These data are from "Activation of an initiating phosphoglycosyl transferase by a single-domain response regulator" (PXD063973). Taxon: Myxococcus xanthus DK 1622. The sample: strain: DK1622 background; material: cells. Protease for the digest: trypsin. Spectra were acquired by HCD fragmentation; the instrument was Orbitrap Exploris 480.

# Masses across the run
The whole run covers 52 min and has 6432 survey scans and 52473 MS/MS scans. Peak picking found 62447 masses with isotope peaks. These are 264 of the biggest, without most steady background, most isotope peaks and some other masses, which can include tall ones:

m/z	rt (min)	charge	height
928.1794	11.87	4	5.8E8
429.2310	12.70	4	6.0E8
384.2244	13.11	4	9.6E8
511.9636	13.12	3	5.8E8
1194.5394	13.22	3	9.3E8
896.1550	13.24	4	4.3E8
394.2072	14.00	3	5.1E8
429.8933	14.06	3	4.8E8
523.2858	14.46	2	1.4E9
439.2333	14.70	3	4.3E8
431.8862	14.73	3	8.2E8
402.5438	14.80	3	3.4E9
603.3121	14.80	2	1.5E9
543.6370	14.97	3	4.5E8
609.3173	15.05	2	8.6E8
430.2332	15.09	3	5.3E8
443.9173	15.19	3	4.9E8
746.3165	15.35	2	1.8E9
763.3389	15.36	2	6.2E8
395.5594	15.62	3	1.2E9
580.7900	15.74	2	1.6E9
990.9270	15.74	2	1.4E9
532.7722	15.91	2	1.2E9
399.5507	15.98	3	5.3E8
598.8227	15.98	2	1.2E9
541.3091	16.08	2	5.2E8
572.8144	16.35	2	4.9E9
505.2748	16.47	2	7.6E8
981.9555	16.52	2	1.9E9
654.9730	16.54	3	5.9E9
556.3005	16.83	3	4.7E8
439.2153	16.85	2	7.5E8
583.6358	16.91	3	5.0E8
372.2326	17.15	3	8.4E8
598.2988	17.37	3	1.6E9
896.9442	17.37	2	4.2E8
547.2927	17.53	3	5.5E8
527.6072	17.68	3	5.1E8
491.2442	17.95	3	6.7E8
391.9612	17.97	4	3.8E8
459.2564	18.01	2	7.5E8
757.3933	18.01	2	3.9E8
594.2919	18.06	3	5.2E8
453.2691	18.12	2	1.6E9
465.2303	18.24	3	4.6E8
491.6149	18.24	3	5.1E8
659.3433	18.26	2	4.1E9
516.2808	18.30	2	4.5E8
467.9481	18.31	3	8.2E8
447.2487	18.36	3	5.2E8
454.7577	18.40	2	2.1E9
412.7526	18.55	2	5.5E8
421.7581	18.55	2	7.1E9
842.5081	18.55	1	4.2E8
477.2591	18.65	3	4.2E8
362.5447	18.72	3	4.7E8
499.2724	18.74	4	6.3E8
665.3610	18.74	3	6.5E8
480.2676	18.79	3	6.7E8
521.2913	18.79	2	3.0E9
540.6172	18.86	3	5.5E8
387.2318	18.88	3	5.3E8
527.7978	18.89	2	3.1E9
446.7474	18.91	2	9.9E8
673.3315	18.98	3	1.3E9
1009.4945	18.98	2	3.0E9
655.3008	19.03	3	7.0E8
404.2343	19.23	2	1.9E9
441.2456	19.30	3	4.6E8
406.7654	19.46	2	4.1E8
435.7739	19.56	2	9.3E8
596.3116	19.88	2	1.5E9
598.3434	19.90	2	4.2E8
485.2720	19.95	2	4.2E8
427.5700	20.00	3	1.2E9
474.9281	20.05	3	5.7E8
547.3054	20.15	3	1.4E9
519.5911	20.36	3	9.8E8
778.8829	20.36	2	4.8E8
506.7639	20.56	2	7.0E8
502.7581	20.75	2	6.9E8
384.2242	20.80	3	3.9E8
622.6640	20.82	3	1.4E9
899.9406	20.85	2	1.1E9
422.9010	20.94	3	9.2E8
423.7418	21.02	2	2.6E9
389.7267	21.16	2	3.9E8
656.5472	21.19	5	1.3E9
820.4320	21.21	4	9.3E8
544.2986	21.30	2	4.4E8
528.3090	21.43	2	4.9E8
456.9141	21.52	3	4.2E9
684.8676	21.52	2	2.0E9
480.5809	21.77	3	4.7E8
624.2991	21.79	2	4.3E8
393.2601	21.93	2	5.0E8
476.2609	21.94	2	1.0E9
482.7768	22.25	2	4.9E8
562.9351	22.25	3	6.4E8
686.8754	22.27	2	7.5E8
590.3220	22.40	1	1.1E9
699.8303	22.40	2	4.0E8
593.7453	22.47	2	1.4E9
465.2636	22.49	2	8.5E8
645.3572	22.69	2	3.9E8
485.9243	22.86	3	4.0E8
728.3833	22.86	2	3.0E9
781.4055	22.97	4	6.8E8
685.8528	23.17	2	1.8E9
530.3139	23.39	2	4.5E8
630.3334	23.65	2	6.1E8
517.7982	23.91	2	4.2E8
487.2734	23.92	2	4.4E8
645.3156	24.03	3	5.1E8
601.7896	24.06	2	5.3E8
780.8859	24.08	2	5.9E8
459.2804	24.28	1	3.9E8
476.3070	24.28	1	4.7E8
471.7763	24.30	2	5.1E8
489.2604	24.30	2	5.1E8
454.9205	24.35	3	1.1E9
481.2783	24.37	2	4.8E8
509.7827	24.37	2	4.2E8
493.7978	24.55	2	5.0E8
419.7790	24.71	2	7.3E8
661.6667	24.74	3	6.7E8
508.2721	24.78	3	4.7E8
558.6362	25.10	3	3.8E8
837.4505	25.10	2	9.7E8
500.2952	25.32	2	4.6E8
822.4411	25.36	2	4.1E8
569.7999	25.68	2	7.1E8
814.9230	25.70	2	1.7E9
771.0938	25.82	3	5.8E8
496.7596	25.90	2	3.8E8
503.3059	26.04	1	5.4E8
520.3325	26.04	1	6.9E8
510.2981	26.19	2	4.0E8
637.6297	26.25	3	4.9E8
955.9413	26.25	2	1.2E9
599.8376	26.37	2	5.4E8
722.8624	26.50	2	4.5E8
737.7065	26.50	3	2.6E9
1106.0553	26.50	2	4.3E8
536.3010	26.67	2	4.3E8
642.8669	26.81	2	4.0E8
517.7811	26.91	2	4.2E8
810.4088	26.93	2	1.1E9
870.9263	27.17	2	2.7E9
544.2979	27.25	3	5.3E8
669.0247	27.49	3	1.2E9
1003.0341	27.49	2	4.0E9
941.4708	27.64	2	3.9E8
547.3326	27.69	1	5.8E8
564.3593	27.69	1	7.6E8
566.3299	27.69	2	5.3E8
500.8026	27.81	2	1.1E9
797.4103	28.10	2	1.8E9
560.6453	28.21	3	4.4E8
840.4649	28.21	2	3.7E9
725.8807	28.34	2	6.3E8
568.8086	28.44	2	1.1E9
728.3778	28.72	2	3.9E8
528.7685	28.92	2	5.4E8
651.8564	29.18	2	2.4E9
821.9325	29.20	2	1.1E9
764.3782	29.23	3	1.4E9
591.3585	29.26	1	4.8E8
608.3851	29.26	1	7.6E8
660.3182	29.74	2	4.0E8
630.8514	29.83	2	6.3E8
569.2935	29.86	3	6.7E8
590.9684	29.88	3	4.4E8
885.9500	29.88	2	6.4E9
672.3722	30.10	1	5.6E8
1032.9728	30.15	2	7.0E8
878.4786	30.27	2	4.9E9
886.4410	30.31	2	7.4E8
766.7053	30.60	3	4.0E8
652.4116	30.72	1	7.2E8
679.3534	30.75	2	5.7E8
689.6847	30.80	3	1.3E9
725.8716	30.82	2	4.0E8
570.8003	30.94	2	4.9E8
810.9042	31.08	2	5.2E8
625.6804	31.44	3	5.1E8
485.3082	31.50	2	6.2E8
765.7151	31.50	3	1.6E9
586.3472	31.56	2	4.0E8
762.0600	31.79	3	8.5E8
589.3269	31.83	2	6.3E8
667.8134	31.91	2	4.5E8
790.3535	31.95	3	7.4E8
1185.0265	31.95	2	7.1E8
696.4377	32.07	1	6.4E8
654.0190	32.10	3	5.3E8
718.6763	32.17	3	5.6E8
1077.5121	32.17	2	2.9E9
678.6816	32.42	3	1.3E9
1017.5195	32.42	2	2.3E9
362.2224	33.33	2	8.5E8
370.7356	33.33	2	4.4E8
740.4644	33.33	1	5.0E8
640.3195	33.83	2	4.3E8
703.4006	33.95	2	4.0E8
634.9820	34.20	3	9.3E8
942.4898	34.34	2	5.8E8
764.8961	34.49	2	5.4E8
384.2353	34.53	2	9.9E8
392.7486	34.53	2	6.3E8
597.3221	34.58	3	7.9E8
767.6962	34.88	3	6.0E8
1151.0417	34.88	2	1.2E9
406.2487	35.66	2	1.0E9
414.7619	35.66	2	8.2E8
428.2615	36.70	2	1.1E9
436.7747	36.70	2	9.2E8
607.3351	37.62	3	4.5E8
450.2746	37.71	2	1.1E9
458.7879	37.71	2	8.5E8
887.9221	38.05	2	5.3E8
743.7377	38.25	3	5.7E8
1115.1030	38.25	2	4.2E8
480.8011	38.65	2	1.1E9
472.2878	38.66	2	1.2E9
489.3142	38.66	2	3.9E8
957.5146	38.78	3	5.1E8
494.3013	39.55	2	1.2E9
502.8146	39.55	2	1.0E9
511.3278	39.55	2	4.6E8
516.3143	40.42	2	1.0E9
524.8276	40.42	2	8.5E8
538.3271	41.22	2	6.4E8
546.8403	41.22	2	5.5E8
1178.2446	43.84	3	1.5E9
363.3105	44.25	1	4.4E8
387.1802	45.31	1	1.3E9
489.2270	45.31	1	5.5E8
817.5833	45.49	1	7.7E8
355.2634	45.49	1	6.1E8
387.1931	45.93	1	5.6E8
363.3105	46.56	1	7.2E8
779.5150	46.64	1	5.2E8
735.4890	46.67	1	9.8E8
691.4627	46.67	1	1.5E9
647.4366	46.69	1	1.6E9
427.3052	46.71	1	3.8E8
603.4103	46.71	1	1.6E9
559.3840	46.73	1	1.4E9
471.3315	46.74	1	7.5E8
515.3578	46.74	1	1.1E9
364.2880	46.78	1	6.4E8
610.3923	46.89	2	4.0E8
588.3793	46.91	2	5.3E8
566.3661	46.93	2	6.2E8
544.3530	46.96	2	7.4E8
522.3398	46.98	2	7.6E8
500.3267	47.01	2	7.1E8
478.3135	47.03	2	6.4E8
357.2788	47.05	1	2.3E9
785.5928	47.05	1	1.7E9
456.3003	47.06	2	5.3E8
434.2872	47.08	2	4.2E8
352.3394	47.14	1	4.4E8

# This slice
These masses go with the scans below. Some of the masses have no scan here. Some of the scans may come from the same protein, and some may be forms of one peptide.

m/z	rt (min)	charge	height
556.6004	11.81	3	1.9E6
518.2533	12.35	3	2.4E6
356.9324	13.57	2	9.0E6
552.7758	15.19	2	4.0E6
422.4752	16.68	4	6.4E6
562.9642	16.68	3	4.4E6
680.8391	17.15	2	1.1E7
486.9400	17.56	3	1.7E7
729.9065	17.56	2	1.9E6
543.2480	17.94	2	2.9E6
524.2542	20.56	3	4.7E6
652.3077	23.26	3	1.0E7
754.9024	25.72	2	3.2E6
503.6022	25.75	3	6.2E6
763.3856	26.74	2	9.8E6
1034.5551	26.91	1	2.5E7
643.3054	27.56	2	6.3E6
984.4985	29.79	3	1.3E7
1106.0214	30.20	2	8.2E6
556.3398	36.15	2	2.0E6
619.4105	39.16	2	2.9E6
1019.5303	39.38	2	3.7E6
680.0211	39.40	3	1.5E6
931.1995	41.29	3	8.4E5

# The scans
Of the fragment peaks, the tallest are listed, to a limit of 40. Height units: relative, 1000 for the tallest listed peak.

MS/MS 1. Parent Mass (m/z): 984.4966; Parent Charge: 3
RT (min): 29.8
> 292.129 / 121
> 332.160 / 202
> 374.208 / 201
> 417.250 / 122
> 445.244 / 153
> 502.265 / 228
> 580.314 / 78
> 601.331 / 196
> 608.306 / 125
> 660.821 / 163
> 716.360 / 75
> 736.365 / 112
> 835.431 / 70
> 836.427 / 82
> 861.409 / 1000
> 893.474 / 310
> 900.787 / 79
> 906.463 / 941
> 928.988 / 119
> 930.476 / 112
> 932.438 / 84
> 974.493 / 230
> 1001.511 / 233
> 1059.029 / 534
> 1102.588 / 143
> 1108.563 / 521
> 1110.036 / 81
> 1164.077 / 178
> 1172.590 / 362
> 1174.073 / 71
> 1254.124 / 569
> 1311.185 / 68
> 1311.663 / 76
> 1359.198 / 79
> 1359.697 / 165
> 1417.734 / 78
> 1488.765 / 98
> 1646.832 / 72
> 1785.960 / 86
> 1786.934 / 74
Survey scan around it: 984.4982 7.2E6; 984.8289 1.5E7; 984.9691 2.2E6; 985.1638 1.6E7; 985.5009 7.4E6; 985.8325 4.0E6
Fragment annotation: {"861.41": "y7", "974.49": "y8 +I", "1102.59": "y9 +K", "601.33": "y10^2 +V", "1417.73": "y12 +SE", "1488.77": "y13 +A", "893.47": "y16^2 +PTV", "1001.51": "y18^2 +SE", "1059.03": "y19^2 +D", "1108.56": "y20^2 +V", "1172.59": "y21^2 +Q", "1254.12": "y22^2 +Y", "1359.20": "y24^2 +PI", "906.46": "y24^3", "332.16": "b3 +YAP", "445.24": "b4 +I", "608.31": "b5 +Y", "736.37": "b6 +Q", "835.43": "b7 +V", "836.43": "y15-NH3^2", "1164.08": "y21-NH3^2", "417.25": "a4", "580.31": "a5", "292.13": "internal YQ", "374.21": "internal PIY", "502.27": "internal PIYQ", "716.36": "internal PIYQVD", "1359.70": "y24^2 13C"}
Call: YAPIYQVDSEPTVASEVKIPYPEEAR
Conf.: very high, 99%

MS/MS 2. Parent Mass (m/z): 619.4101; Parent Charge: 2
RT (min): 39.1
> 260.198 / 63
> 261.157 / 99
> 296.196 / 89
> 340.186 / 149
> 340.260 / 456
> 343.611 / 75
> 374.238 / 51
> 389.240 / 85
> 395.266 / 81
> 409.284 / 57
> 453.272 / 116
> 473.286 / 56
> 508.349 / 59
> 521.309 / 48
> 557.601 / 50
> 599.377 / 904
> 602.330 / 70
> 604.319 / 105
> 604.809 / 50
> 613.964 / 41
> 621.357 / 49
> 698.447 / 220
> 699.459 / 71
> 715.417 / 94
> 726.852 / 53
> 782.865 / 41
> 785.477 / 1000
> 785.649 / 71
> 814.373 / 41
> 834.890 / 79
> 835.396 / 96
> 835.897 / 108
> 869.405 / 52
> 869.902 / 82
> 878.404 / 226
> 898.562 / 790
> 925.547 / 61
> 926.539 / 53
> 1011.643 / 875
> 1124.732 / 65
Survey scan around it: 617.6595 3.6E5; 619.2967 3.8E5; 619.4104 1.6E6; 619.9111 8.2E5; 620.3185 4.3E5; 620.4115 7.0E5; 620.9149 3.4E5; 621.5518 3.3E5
Fragment annotation: {"898.56": "y9", "1011.64": "y10 +L", "1124.73": "y11 +L", "340.26": "b3 +LLL", "599.38": "b6 +AST", "395.27": "y4-H2O"}
Call: LLLASTLLPLLA
Conf.: low, 55%

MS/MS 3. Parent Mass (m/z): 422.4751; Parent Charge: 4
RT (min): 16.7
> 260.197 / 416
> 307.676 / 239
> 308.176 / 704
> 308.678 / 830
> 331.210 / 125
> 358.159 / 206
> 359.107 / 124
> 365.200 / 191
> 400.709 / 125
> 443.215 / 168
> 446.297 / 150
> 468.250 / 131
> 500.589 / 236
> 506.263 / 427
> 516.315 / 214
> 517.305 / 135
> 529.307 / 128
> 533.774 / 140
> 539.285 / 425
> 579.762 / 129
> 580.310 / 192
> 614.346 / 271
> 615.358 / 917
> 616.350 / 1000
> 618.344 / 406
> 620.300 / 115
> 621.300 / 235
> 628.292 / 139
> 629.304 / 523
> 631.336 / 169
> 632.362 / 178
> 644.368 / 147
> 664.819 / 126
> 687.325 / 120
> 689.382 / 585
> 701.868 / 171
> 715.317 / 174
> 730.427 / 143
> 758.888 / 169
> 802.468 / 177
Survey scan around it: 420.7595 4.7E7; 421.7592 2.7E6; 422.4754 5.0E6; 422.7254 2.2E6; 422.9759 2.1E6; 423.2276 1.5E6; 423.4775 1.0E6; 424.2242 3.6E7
Fragment annotation: {"260.20": "y2 +LK", "446.30": "y4 +SV", "618.34": "y6 +GD", "689.38": "y7 +A", "802.47": "y8 +L", "580.31": "y11^2 +YGH", "701.87": "y13^2 +DK", "468.25": "y13^3", "758.89": "y14^2 +N", "506.26": "y14^3", "539.29": "y15^3 +V", "443.22": "b8^2", "621.30": "b12^2", "664.82": "b13^2 +S"}
Call: AVNDKYGHLAGDSVLK
Conf.: very high, 99%

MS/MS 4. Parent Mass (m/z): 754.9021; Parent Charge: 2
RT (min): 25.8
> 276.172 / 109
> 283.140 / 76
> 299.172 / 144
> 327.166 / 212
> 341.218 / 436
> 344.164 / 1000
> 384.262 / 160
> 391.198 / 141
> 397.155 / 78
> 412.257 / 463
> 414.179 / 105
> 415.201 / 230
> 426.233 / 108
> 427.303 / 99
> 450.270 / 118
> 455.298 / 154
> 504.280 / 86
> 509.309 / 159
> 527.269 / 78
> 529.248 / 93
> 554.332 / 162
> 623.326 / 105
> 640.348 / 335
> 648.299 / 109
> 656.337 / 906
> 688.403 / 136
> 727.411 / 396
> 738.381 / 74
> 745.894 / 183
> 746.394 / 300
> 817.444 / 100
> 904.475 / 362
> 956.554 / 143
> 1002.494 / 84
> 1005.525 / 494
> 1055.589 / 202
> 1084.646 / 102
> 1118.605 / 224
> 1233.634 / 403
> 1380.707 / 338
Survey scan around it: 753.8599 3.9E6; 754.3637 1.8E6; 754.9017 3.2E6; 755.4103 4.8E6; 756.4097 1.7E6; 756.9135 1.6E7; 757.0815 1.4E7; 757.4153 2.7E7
Fragment annotation: {"688.40": "y6", "817.44": "y7 +E", "904.48": "y8 +S", "1005.53": "y9 +T", "1118.61": "y10 +L", "1233.63": "y11 +D", "1380.71": "y12 +F", "276.17": "b2 +KF", "391.20": "b3 +D", "504.28": "b4 +L", "745.89": "precursor-H2O^2", "746.39": "precursor-NH3^2"}
Call: KFDLTSEETLIGR
Conf.: very high, 99%

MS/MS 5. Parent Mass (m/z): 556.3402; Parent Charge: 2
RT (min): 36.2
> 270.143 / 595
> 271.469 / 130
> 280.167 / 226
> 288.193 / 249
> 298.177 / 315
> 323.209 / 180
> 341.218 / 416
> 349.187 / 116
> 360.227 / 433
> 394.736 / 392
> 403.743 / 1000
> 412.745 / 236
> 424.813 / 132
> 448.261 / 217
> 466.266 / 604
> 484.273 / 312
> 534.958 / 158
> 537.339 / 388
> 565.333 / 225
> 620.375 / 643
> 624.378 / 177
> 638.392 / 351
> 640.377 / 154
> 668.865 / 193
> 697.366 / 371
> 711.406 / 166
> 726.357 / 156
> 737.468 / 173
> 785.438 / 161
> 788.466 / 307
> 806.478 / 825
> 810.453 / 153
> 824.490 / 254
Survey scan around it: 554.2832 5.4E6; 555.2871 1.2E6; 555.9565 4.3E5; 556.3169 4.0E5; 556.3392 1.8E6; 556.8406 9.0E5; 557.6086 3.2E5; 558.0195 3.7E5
Fragment annotation: {"288.19": "y3 +VGL", "341.22": "b3 +QVI", "537.34": "b5 +PV", "638.39": "b6 +T", "737.47": "b7 +V", "824.49": "b8 +S", "323.21": "b3-H2O", "620.38": "b6-H2O", "806.48": "b8-H2O", "280.17": "internal PVT-H2O", "298.18": "internal PVT"}
Call: QVIPVTVSVGL
Conf.: very high, 99%

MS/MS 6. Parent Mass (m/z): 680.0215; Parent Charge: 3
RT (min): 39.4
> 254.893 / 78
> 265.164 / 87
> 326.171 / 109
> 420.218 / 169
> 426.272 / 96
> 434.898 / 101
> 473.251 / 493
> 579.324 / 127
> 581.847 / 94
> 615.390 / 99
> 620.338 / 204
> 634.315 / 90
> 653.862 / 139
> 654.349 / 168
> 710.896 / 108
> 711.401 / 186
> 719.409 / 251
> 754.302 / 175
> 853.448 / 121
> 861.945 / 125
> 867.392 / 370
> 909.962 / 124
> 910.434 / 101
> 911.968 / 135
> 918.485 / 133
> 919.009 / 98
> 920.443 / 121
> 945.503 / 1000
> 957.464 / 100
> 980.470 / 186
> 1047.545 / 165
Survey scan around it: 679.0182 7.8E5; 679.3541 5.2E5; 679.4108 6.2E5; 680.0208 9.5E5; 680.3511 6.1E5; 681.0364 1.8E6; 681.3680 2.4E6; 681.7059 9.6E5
Fragment annotation: {"420.22": "y4", "620.34": "y6 +SL", "719.41": "y7 +V", "945.50": "y9 +PE", "473.25": "y9^2", "754.30": "b7", "867.39": "b8 +I", "980.47": "b9 +L", "326.17": "internal PEV"}
Call: YGGEEFAILLPEVSLSGTR
Conf.: high, 90%

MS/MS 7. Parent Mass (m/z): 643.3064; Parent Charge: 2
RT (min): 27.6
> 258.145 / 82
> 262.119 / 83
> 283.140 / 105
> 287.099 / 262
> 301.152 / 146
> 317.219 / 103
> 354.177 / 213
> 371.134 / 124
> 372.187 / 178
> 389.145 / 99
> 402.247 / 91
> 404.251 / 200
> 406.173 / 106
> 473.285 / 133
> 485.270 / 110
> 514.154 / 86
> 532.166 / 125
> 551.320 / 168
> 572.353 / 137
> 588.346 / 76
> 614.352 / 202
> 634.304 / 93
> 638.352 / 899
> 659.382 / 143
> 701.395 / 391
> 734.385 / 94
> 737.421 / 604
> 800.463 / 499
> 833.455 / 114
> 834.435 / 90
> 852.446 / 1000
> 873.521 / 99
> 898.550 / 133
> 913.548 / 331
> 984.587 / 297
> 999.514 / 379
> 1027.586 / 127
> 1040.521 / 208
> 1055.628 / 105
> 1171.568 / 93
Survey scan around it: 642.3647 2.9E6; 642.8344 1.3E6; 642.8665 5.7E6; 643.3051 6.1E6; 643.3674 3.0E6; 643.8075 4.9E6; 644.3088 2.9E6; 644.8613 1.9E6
Fragment annotation: {"317.22": "y3 +GLK", "404.25": "y4 +S", "551.32": "y5 +F", "638.35": "y6 +S", "737.42": "y7 +V", "852.45": "y8 +D", "999.51": "y9 +F", "287.10": "b3 +GDN", "834.44": "y8-H2O", "532.17": "b5-NH3", "634.30": "precursor-H2O^2", "258.15": "internal SGL", "262.12": "internal NF"}
Call: GDNFDVSFSGLK
Conf.: very high, 99%

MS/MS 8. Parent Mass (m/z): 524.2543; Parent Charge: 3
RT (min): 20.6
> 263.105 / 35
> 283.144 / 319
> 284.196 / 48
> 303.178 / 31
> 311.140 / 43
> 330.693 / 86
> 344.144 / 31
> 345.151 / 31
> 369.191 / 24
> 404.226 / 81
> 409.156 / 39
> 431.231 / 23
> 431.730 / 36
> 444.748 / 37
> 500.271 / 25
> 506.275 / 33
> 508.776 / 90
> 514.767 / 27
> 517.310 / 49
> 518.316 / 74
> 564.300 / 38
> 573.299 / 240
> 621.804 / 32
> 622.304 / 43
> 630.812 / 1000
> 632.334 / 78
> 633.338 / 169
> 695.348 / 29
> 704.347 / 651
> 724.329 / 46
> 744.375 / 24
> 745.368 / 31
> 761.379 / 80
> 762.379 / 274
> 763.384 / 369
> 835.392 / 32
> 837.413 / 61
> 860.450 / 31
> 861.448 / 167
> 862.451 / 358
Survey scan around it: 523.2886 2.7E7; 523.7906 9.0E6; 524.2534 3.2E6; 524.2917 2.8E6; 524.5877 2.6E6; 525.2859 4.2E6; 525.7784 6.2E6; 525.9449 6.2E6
Fragment annotation: {"330.69": "y5^2", "444.75": "y7^2 +LD", "508.78": "y8^2 +Q", "573.30": "y9^2 +E", "630.81": "y10^2 +D", "704.35": "y11^2 +F", "311.14": "b2 +YF", "621.80": "y10-H2O^2", "622.30": "y10-NH3^2", "695.35": "y11-H2O^2", "283.14": "a2", "263.11": "internal FD"}
Call: YFDEQLDREISR
Conf.: very high, 99%

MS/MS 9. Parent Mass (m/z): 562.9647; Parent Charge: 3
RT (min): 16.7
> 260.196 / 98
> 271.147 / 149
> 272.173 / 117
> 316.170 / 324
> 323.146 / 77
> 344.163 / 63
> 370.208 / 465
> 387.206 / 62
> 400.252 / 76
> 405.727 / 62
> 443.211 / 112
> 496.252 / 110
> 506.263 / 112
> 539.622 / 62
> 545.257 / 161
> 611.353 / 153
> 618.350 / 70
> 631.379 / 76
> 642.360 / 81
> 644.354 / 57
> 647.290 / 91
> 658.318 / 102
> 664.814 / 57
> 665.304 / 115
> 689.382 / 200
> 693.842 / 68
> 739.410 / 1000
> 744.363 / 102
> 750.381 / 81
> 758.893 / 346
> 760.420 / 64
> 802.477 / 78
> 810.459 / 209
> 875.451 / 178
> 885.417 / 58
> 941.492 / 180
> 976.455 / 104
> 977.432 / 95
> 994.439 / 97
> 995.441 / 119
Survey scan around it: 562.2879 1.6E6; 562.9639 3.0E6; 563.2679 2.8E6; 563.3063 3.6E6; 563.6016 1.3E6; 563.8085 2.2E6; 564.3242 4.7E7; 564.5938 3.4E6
Same neutral mass as scan 3, at another charge and at about the same time. The peaks in common include scan 3's b8^2, b13^2, y2, y6, y7, y8, y14^2 and y14^3.
Fragment annotation: {"260.20": "y2 +LK", "618.35": "y6", "689.38": "y7 +A", "802.48": "y8 +L", "644.35": "y12^2", "758.89": "y14^2 +ND", "506.26": "y14^3", "885.42": "b8", "443.21": "b8^2", "664.81": "b13^2", "750.38": "y14-NH3^2"}
Call: AVNDKYGHLAGDSVLK
Conf.: high, 90%

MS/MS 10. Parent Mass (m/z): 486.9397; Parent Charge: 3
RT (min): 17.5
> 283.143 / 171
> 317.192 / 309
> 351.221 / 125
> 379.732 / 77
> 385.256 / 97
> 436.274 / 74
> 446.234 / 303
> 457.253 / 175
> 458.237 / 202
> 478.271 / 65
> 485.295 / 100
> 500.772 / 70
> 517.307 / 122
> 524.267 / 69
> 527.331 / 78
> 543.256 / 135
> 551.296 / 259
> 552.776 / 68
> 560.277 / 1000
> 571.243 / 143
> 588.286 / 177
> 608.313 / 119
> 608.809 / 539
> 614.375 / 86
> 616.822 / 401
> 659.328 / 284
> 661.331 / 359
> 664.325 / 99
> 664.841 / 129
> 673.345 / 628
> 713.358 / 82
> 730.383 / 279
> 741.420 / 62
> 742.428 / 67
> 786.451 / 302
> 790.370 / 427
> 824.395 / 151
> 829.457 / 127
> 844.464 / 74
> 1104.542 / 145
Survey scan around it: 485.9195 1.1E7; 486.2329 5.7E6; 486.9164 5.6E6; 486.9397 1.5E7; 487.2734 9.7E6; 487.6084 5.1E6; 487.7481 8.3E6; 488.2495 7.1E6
Fragment annotation: {"317.19": "y3 +AAR", "446.23": "y4 +E", "560.28": "y5 +N", "730.38": "y7 +GL", "524.27": "y10^2 +PGY", "1104.54": "y11 +G", "552.78": "y11^2", "616.82": "y12^2 +K", "786.45": "b8", "543.26": "y5-NH3", "713.36": "y7-NH3", "608.31": "y12-NH3^2"}
Call: ILKGPGYGLNEAAR
Conf.: very high, 99%

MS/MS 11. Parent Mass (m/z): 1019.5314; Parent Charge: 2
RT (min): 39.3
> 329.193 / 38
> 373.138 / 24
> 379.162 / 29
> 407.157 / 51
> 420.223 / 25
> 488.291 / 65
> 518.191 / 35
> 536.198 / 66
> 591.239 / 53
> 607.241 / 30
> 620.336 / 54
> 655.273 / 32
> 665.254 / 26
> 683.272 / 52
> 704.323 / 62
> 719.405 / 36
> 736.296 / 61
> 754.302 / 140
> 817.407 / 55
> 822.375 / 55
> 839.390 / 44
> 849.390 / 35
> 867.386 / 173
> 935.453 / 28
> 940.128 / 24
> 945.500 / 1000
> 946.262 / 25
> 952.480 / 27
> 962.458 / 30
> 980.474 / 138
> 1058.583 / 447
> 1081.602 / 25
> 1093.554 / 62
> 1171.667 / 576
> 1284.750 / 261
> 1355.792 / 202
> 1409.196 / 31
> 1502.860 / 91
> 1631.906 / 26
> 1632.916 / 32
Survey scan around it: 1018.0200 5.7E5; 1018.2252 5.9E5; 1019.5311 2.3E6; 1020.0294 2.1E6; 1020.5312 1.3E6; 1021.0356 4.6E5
Same neutral mass as scan 6, in a different charge state and at about the same time. Recurring here: scan 6's b7, b8, b9, y4, y6, y7 and y9.
Fragment annotation: {"420.22": "y4", "620.34": "y6 +SL", "719.41": "y7 +V", "945.50": "y9 +PE", "1058.58": "y10 +L", "1171.67": "y11 +L", "1284.75": "y12 +I", "1355.79": "y13 +A", "1502.86": "y14 +F", "1631.91": "y15 +E", "407.16": "b4", "536.20": "b5 +E", "683.27": "b6 +F", "754.30": "b7 +A", "867.39": "b8 +I", "980.47": "b9 +L", "1093.55": "b10 +L", "518.19": "b5-H2O", "665.25": "b6-H2O", "736.30": "b7-H2O", "962.46": "b9-H2O", "379.16": "a4", "655.27": "a6", "839.39": "a8", "952.48": "a9", "373.14": "internal GGEE", "1632.92": "y15 13C"}
Call: YGGEEFAILLPEVSLSGTR
Conf.: very high, 99%

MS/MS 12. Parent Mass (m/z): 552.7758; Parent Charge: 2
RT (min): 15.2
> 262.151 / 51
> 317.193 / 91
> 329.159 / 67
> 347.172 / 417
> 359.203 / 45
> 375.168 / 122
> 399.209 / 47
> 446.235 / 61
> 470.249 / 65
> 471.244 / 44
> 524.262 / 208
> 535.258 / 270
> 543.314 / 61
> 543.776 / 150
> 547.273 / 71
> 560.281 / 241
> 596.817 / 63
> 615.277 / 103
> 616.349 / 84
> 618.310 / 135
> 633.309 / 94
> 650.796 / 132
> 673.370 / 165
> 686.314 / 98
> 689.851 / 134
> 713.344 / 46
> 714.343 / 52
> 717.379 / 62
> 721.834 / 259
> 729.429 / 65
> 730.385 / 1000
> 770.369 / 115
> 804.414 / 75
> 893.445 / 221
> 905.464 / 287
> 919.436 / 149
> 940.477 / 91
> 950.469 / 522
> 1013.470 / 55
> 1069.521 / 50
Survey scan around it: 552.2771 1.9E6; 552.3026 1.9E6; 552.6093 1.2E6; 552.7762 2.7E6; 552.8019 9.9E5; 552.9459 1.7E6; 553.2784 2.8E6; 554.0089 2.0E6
Compared with scan 10, this peptide measures about 354.26 Da lighter. Shared peaks include that scan's y3, y4, y5, y7 and y10^2.
Fragment annotation: {"317.19": "y3 +AAR", "446.24": "y4 +E", "560.28": "y5 +N", "673.37": "y6 +L", "730.39": "y7 +G", "893.45": "y8 +Y", "950.47": "y9 +G", "524.26": "y10^2 +P", "375.17": "b4", "713.34": "y7-NH3", "347.17": "a4", "543.78": "precursor-H2O^2"}
Call: GPGYGLNEAAR
Conf.: very high, 99%
Probable co-eluting peptide: IVAAAC(+57.02)EGLHYAHSR (3+, m/z 552.28): y2 262.15, y3 399.21, y4 470.25, y5 633.31, y6 770.37, y8 940.48, y9 1069.52

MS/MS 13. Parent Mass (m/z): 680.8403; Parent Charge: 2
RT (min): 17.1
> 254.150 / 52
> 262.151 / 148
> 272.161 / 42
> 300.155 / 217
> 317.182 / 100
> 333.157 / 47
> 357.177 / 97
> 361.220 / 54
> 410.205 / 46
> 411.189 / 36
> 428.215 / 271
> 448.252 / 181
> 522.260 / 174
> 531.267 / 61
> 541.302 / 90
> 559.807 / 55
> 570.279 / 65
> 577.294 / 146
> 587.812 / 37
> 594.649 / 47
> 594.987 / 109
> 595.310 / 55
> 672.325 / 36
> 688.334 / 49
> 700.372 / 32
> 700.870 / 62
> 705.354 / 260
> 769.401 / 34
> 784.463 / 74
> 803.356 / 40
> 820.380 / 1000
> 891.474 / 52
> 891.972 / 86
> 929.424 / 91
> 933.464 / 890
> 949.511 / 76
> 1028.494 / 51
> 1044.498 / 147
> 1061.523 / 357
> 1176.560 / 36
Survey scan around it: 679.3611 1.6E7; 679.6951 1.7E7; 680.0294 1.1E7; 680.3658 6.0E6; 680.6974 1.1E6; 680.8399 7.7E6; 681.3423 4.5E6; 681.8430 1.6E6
Fragment annotation: {"262.15": "y2 +SR", "361.22": "y3 +V", "448.25": "y4 +S", "577.29": "y5 +E", "705.35": "y6 +Q", "820.38": "y7 +D", "933.46": "y8 +I", "1061.52": "y9 +Q", "531.27": "y9^2", "587.81": "y10^2 +I", "300.16": "b3 +ADI", "428.22": "b4 +Q", "541.30": "b5 +I", "803.36": "y7-NH3", "1044.50": "y9-NH3", "522.26": "y9-H2O^2", "410.21": "b4-H2O", "411.19": "b4-NH3", "272.16": "a3", "672.33": "precursor-NH3^2", "357.18": "internal DIQ"}
Call: ADIQIDQESVSR
Conf.: very high, 99%

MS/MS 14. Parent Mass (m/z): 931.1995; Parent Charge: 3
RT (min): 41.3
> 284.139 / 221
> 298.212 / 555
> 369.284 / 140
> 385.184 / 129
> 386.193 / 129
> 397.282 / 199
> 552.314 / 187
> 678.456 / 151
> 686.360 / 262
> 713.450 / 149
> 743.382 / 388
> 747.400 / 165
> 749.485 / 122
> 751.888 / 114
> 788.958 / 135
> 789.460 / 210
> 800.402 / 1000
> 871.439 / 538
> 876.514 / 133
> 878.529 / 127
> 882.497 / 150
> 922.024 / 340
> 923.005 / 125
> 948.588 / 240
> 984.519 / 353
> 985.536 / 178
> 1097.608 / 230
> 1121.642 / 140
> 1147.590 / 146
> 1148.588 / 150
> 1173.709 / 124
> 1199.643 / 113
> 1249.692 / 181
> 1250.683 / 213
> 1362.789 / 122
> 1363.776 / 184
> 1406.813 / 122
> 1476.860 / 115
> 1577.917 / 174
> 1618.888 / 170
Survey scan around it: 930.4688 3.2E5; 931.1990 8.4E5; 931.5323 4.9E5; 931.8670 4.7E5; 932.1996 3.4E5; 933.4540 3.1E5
Fragment annotation: {"686.36": "y7", "743.38": "y8 +G", "800.40": "y9 +G", "871.44": "y10 +A", "984.52": "y11 +L", "1097.61": "y12 +L", "1406.81": "y15 +PLV", "1618.89": "y17 +PD", "298.21": "b3 +VVV", "397.28": "b4 +V", "678.46": "b7 +PAL", "948.59": "b10 +AAQ", "1173.71": "b12 +PQ", "1577.92": "b16-H2O", "369.28": "a4", "552.31": "internal PALAAQ"}
Call: VVVVPALAAQPQPDPLVLLAGGPGQAASR
Conf.: high, 90%

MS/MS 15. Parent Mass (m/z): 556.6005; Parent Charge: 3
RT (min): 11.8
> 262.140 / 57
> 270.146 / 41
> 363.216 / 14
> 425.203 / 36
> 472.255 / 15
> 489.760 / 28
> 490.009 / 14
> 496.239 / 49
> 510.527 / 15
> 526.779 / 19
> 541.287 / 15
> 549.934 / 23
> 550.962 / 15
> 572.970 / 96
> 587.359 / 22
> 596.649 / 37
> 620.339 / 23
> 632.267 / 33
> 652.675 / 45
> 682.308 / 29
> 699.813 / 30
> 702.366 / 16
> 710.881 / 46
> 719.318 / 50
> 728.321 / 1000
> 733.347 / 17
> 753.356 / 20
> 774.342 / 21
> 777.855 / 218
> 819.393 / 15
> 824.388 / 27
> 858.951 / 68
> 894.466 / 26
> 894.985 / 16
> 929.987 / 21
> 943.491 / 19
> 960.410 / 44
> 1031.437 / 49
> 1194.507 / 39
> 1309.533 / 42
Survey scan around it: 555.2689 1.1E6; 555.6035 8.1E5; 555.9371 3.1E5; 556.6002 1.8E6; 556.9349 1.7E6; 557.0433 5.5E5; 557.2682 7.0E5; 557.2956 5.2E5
Fragment annotation: {"262.14": "y2 +DK", "425.20": "y3 +Y", "496.24": "y4 +A", "682.31": "y6 +GE", "753.36": "y7 +A", "824.39": "y8 +A", "699.81": "y13^2", "728.32": "y14^2 +G", "777.86": "y15^2 +V", "719.32": "y14-H2O^2"}
Call: LVGSTRDDAAGEAYDK
Conf.: very high, 99%

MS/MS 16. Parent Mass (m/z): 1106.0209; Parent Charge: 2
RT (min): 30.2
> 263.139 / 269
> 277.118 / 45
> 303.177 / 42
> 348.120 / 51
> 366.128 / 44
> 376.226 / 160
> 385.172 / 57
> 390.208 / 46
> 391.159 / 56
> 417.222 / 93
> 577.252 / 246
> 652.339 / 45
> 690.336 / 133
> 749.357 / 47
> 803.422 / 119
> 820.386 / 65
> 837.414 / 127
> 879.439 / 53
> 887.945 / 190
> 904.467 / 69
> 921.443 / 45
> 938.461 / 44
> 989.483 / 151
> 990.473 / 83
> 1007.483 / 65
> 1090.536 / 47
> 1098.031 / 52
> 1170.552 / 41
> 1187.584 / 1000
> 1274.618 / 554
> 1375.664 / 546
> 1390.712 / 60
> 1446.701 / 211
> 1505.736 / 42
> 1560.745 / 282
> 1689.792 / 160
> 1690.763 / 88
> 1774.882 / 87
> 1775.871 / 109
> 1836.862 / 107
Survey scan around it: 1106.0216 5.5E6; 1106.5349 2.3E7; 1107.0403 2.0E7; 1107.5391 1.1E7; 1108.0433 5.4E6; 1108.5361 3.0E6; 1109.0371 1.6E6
Fragment annotation: no ion series assigned
Call: unknown

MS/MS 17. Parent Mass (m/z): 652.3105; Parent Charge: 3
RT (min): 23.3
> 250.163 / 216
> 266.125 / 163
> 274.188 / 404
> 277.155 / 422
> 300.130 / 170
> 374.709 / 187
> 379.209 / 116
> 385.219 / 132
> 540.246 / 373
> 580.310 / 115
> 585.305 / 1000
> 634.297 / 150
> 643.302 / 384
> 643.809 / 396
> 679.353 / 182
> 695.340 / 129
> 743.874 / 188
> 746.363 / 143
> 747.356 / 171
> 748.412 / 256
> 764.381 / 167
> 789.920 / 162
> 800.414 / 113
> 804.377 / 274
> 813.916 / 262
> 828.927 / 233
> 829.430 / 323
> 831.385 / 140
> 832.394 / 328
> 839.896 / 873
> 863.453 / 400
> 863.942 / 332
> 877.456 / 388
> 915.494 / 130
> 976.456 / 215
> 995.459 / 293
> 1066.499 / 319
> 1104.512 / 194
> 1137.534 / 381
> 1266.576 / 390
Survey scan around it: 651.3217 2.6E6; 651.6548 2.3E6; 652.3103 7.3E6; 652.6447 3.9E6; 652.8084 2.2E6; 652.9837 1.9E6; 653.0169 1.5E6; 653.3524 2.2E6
Fragment annotation: {"580.31": "y4", "695.34": "y5 +D", "832.39": "y6 +H", "995.46": "y7 +Y", "1066.50": "y8 +A", "1137.53": "y9 +A", "1266.58": "y10 +E", "747.36": "y12^2 +NI", "804.38": "y14^2 +GG", "839.90": "y15^2 +A", "277.16": "b2 +YI", "831.39": "y15-NH3^2", "300.13": "internal AGGN"}
Call: YIAGGNIEAAYHDEIYR
Conf.: high, 90%

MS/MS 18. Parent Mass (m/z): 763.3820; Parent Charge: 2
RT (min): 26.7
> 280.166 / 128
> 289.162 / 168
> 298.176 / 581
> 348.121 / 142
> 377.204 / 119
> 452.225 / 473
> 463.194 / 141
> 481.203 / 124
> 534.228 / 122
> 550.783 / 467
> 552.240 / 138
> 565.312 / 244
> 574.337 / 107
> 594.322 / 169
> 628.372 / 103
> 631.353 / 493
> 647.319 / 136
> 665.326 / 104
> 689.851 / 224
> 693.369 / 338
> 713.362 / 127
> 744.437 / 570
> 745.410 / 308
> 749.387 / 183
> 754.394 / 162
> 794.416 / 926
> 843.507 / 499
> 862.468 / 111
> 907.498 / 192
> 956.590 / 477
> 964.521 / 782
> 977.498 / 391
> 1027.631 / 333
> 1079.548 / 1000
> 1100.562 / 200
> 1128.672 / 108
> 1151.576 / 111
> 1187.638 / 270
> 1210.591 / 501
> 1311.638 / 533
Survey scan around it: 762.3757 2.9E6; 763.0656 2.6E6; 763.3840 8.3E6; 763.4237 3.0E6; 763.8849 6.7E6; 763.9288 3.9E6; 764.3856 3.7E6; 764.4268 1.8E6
Fragment annotation: {"289.16": "y2 +NR", "452.23": "y3 +Y", "565.31": "y4 +I", "693.37": "y5 +Q", "794.42": "y6 +T", "907.50": "y7 +L", "964.52": "y8 +G", "1079.55": "y9 +D", "1210.59": "y10 +M", "1311.64": "y11 +T", "647.32": "y11-H2O^2", "298.18": "b3-H2O", "348.12": "internal TMD"}
Call: LTTMDGLTQIYNR
Conf.: high, 90%
Probable co-eluting peptide: EGPNTALVLGTANIR (2+, m/z 763.42): y6 631.35, y7 744.44, y8 843.51, y9 956.59, y10 1027.63, y11 1128.67

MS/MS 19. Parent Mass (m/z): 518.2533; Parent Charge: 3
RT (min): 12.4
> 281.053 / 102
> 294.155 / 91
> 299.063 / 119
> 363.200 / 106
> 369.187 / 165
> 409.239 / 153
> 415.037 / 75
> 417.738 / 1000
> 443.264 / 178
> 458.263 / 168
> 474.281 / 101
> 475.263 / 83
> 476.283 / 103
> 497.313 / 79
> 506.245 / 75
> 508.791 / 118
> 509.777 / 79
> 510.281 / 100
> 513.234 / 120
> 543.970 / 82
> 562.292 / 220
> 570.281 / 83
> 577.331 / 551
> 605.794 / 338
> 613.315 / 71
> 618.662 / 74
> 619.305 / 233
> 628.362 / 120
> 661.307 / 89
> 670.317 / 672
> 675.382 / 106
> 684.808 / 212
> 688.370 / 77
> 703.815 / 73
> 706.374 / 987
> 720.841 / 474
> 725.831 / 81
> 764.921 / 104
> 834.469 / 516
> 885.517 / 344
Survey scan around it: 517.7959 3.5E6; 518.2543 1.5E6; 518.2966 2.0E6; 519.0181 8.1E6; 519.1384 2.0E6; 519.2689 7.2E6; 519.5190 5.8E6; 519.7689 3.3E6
Fragment annotation: {"506.25": "y11^2", "570.28": "y13^2 +GA", "661.31": "b15^2"}
Call: ANVEGAAAAHAASEAGR
Conf.: low, 60%
Probable co-eluting peptide: SLKETLTSR (2+, m/z 517.80): y3 363.20, b4 458.26, y4 476.28, y5 577.33, y6 706.37, y7 834.47

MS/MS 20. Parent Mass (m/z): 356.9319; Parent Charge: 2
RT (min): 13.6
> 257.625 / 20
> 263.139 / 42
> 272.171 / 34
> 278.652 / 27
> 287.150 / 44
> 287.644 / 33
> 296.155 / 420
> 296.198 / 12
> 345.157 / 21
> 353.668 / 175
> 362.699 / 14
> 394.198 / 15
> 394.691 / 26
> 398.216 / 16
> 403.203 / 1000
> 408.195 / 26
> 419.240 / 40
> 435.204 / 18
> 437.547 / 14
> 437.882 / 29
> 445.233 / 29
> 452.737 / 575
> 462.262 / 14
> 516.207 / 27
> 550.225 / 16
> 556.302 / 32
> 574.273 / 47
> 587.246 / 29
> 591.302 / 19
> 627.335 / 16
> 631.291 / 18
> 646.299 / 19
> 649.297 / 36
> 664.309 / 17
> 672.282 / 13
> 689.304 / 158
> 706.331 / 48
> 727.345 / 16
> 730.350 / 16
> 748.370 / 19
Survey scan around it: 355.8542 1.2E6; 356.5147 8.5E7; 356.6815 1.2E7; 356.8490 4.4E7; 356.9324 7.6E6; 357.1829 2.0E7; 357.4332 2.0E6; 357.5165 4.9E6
Fragment annotation: no ion series assigned
Call: no reliable match

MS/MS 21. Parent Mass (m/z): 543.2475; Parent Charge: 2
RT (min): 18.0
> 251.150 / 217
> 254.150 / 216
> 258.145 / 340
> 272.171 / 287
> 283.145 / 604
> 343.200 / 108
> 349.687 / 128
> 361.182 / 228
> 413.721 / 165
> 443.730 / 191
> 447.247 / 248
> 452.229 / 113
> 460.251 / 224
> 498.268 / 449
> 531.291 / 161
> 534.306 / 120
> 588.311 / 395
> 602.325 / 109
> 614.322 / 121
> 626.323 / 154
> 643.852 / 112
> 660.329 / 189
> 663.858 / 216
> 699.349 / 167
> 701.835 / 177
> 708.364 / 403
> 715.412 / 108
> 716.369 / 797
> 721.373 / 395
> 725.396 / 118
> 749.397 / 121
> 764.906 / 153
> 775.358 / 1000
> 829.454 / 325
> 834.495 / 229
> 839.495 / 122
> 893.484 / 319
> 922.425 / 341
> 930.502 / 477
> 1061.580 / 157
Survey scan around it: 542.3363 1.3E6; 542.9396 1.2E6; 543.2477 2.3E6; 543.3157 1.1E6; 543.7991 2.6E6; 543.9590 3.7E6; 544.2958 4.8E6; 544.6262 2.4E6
Fragment annotation: {"531.29": "y4", "660.33": "y5 +E", "775.36": "y6 +D", "922.43": "y7 +F", "283.15": "a2"}
Call: YFDEQLDR
Conf.: very high, 99%
Probable co-eluting peptide: GVTLQQVADR (2+, m/z 543.80): b3 258.15, y3 361.18, y4 460.25, y5 588.31, y6 716.37, y7 829.45, y8 930.50

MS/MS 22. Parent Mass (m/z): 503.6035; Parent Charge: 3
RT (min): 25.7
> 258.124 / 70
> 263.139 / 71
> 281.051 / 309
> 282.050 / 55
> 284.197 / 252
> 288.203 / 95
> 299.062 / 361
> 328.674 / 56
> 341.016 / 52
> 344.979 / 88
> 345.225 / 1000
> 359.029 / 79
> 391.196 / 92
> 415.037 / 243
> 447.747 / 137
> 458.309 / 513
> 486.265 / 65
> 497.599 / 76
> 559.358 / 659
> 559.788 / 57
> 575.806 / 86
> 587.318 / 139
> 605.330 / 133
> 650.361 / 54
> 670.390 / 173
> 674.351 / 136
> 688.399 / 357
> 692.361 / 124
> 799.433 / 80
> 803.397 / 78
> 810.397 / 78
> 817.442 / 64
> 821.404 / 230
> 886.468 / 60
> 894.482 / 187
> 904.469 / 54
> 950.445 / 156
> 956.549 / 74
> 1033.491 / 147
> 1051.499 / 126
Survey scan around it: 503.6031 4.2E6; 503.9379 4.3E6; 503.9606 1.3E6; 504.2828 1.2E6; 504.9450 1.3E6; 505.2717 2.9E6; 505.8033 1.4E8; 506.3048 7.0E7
Same neutral mass as scan 4, at another charge and at about the same time. Shared peaks include scan 4's b3, y6, y7 and y8.
Fragment annotation: {"345.23": "y3 +IGR", "458.31": "y4 +L", "559.36": "y5 +T", "688.40": "y6 +E", "817.44": "y7 +E", "904.47": "y8 +S", "391.20": "b3 +KFD", "605.33": "b5 +LT", "692.36": "b6 +S", "821.40": "b7 +E", "950.45": "b8 +E", "1051.50": "b9 +T", "670.39": "y6-H2O", "799.43": "y7-H2O", "886.47": "y8-H2O", "587.32": "b5-H2O", "674.35": "b6-H2O", "803.40": "b7-H2O", "1033.49": "b9-H2O", "497.60": "precursor-H2O^3", "284.20": "internal LIG"}
Call: KFDLTSEETLIGR
Conf.: very high, 99%

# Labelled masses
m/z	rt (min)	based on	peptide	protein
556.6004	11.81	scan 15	LVGSTRDDAAGEAYDK	tsaD
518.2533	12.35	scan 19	ANVEGAAAAHAASEAGR (uncertain)	Efflux transporter, HAE1 family, MFP subunit (Q1DG49), if the peptide is right
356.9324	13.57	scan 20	unlabelled	-
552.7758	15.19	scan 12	GPGYGLNEAAR	Energy transducer TonB (A0AAE6G5K7)
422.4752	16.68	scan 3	AVNDKYGHLAGDSVLK	diguanylate cyclase (Q1D565)
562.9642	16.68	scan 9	AVNDKYGHLAGDSVLK	diguanylate cyclase (Q1D565)
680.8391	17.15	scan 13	ADIQIDQESVSR	diguanylate cyclase (Q1D565)
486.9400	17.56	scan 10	ILKGPGYGLNEAAR	Energy transducer TonB (A0AAE6G5K7)
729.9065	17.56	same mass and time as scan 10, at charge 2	ILKGPGYGLNEAAR	Energy transducer TonB (A0AAE6G5K7)
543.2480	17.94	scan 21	YFDEQLDR	diguanylate cyclase (Q1D565)
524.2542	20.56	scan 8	YFDEQLDREISR	diguanylate cyclase (Q1D565)
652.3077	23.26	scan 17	YIAGGNIEAAYHDEIYR	diguanylate cyclase (Q1D565)
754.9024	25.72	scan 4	KFDLTSEETLIGR	diguanylate cyclase (Q1D565)
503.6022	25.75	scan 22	KFDLTSEETLIGR	diguanylate cyclase (Q1D565)
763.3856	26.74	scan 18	LTTMDGLTQIYNR	diguanylate cyclase (Q1D565)
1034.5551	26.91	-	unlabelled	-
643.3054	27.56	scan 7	GDNFDVSFSGLK	tsaD
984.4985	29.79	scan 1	YAPIYQVDSEPTVASEVKIPYPEEAR	Energy transducer TonB (A0AAE6G5K7)
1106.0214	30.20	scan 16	unlabelled	-
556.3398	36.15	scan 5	QVIPVTVSVGL	diguanylate cyclase (Q1D565)
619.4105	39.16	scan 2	LLLASTLLPLLA (uncertain)	Efflux transporter, HAE1 family, MFP subunit (Q1DG49), if the peptide is right
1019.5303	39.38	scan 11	YGGEEFAILLPEVSLSGTR	diguanylate cyclase (Q1D565)
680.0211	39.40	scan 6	YGGEEFAILLPEVSLSGTR	diguanylate cyclase (Q1D565)
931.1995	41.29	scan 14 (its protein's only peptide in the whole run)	VVVVPALAAQPQPDPLVLLAGGPGQAASR	Hydrolase, alpha/beta fold family (Q1CXC8) (rests on one peptide)

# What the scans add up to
- Scans 1, 10 and 12: 3 peptides of Energy transducer TonB (BHS09_32575, A0AAE6G5K7). These scans cover residues 173-198 and 223-236 of its 267 residues.
- Scans 3, 4, 5, 6, 8, 9, 11, 13, 17, 18, 21 and 22: 9 peptides of diguanylate cyclase (MXAN_4029, Q1D565). These scans cover residues 35-47, 51-62, 113-142, 144-155, 175-190, 209-227 and 247-257 of its 291 residues.
- Scans 7 and 15: 2 peptides of tRNA N6-adenosine threonylcarbamoyltransferase (tsaD, Q1DAP3). These scans cover residues 153-168 and 203-214 of its 331 residues.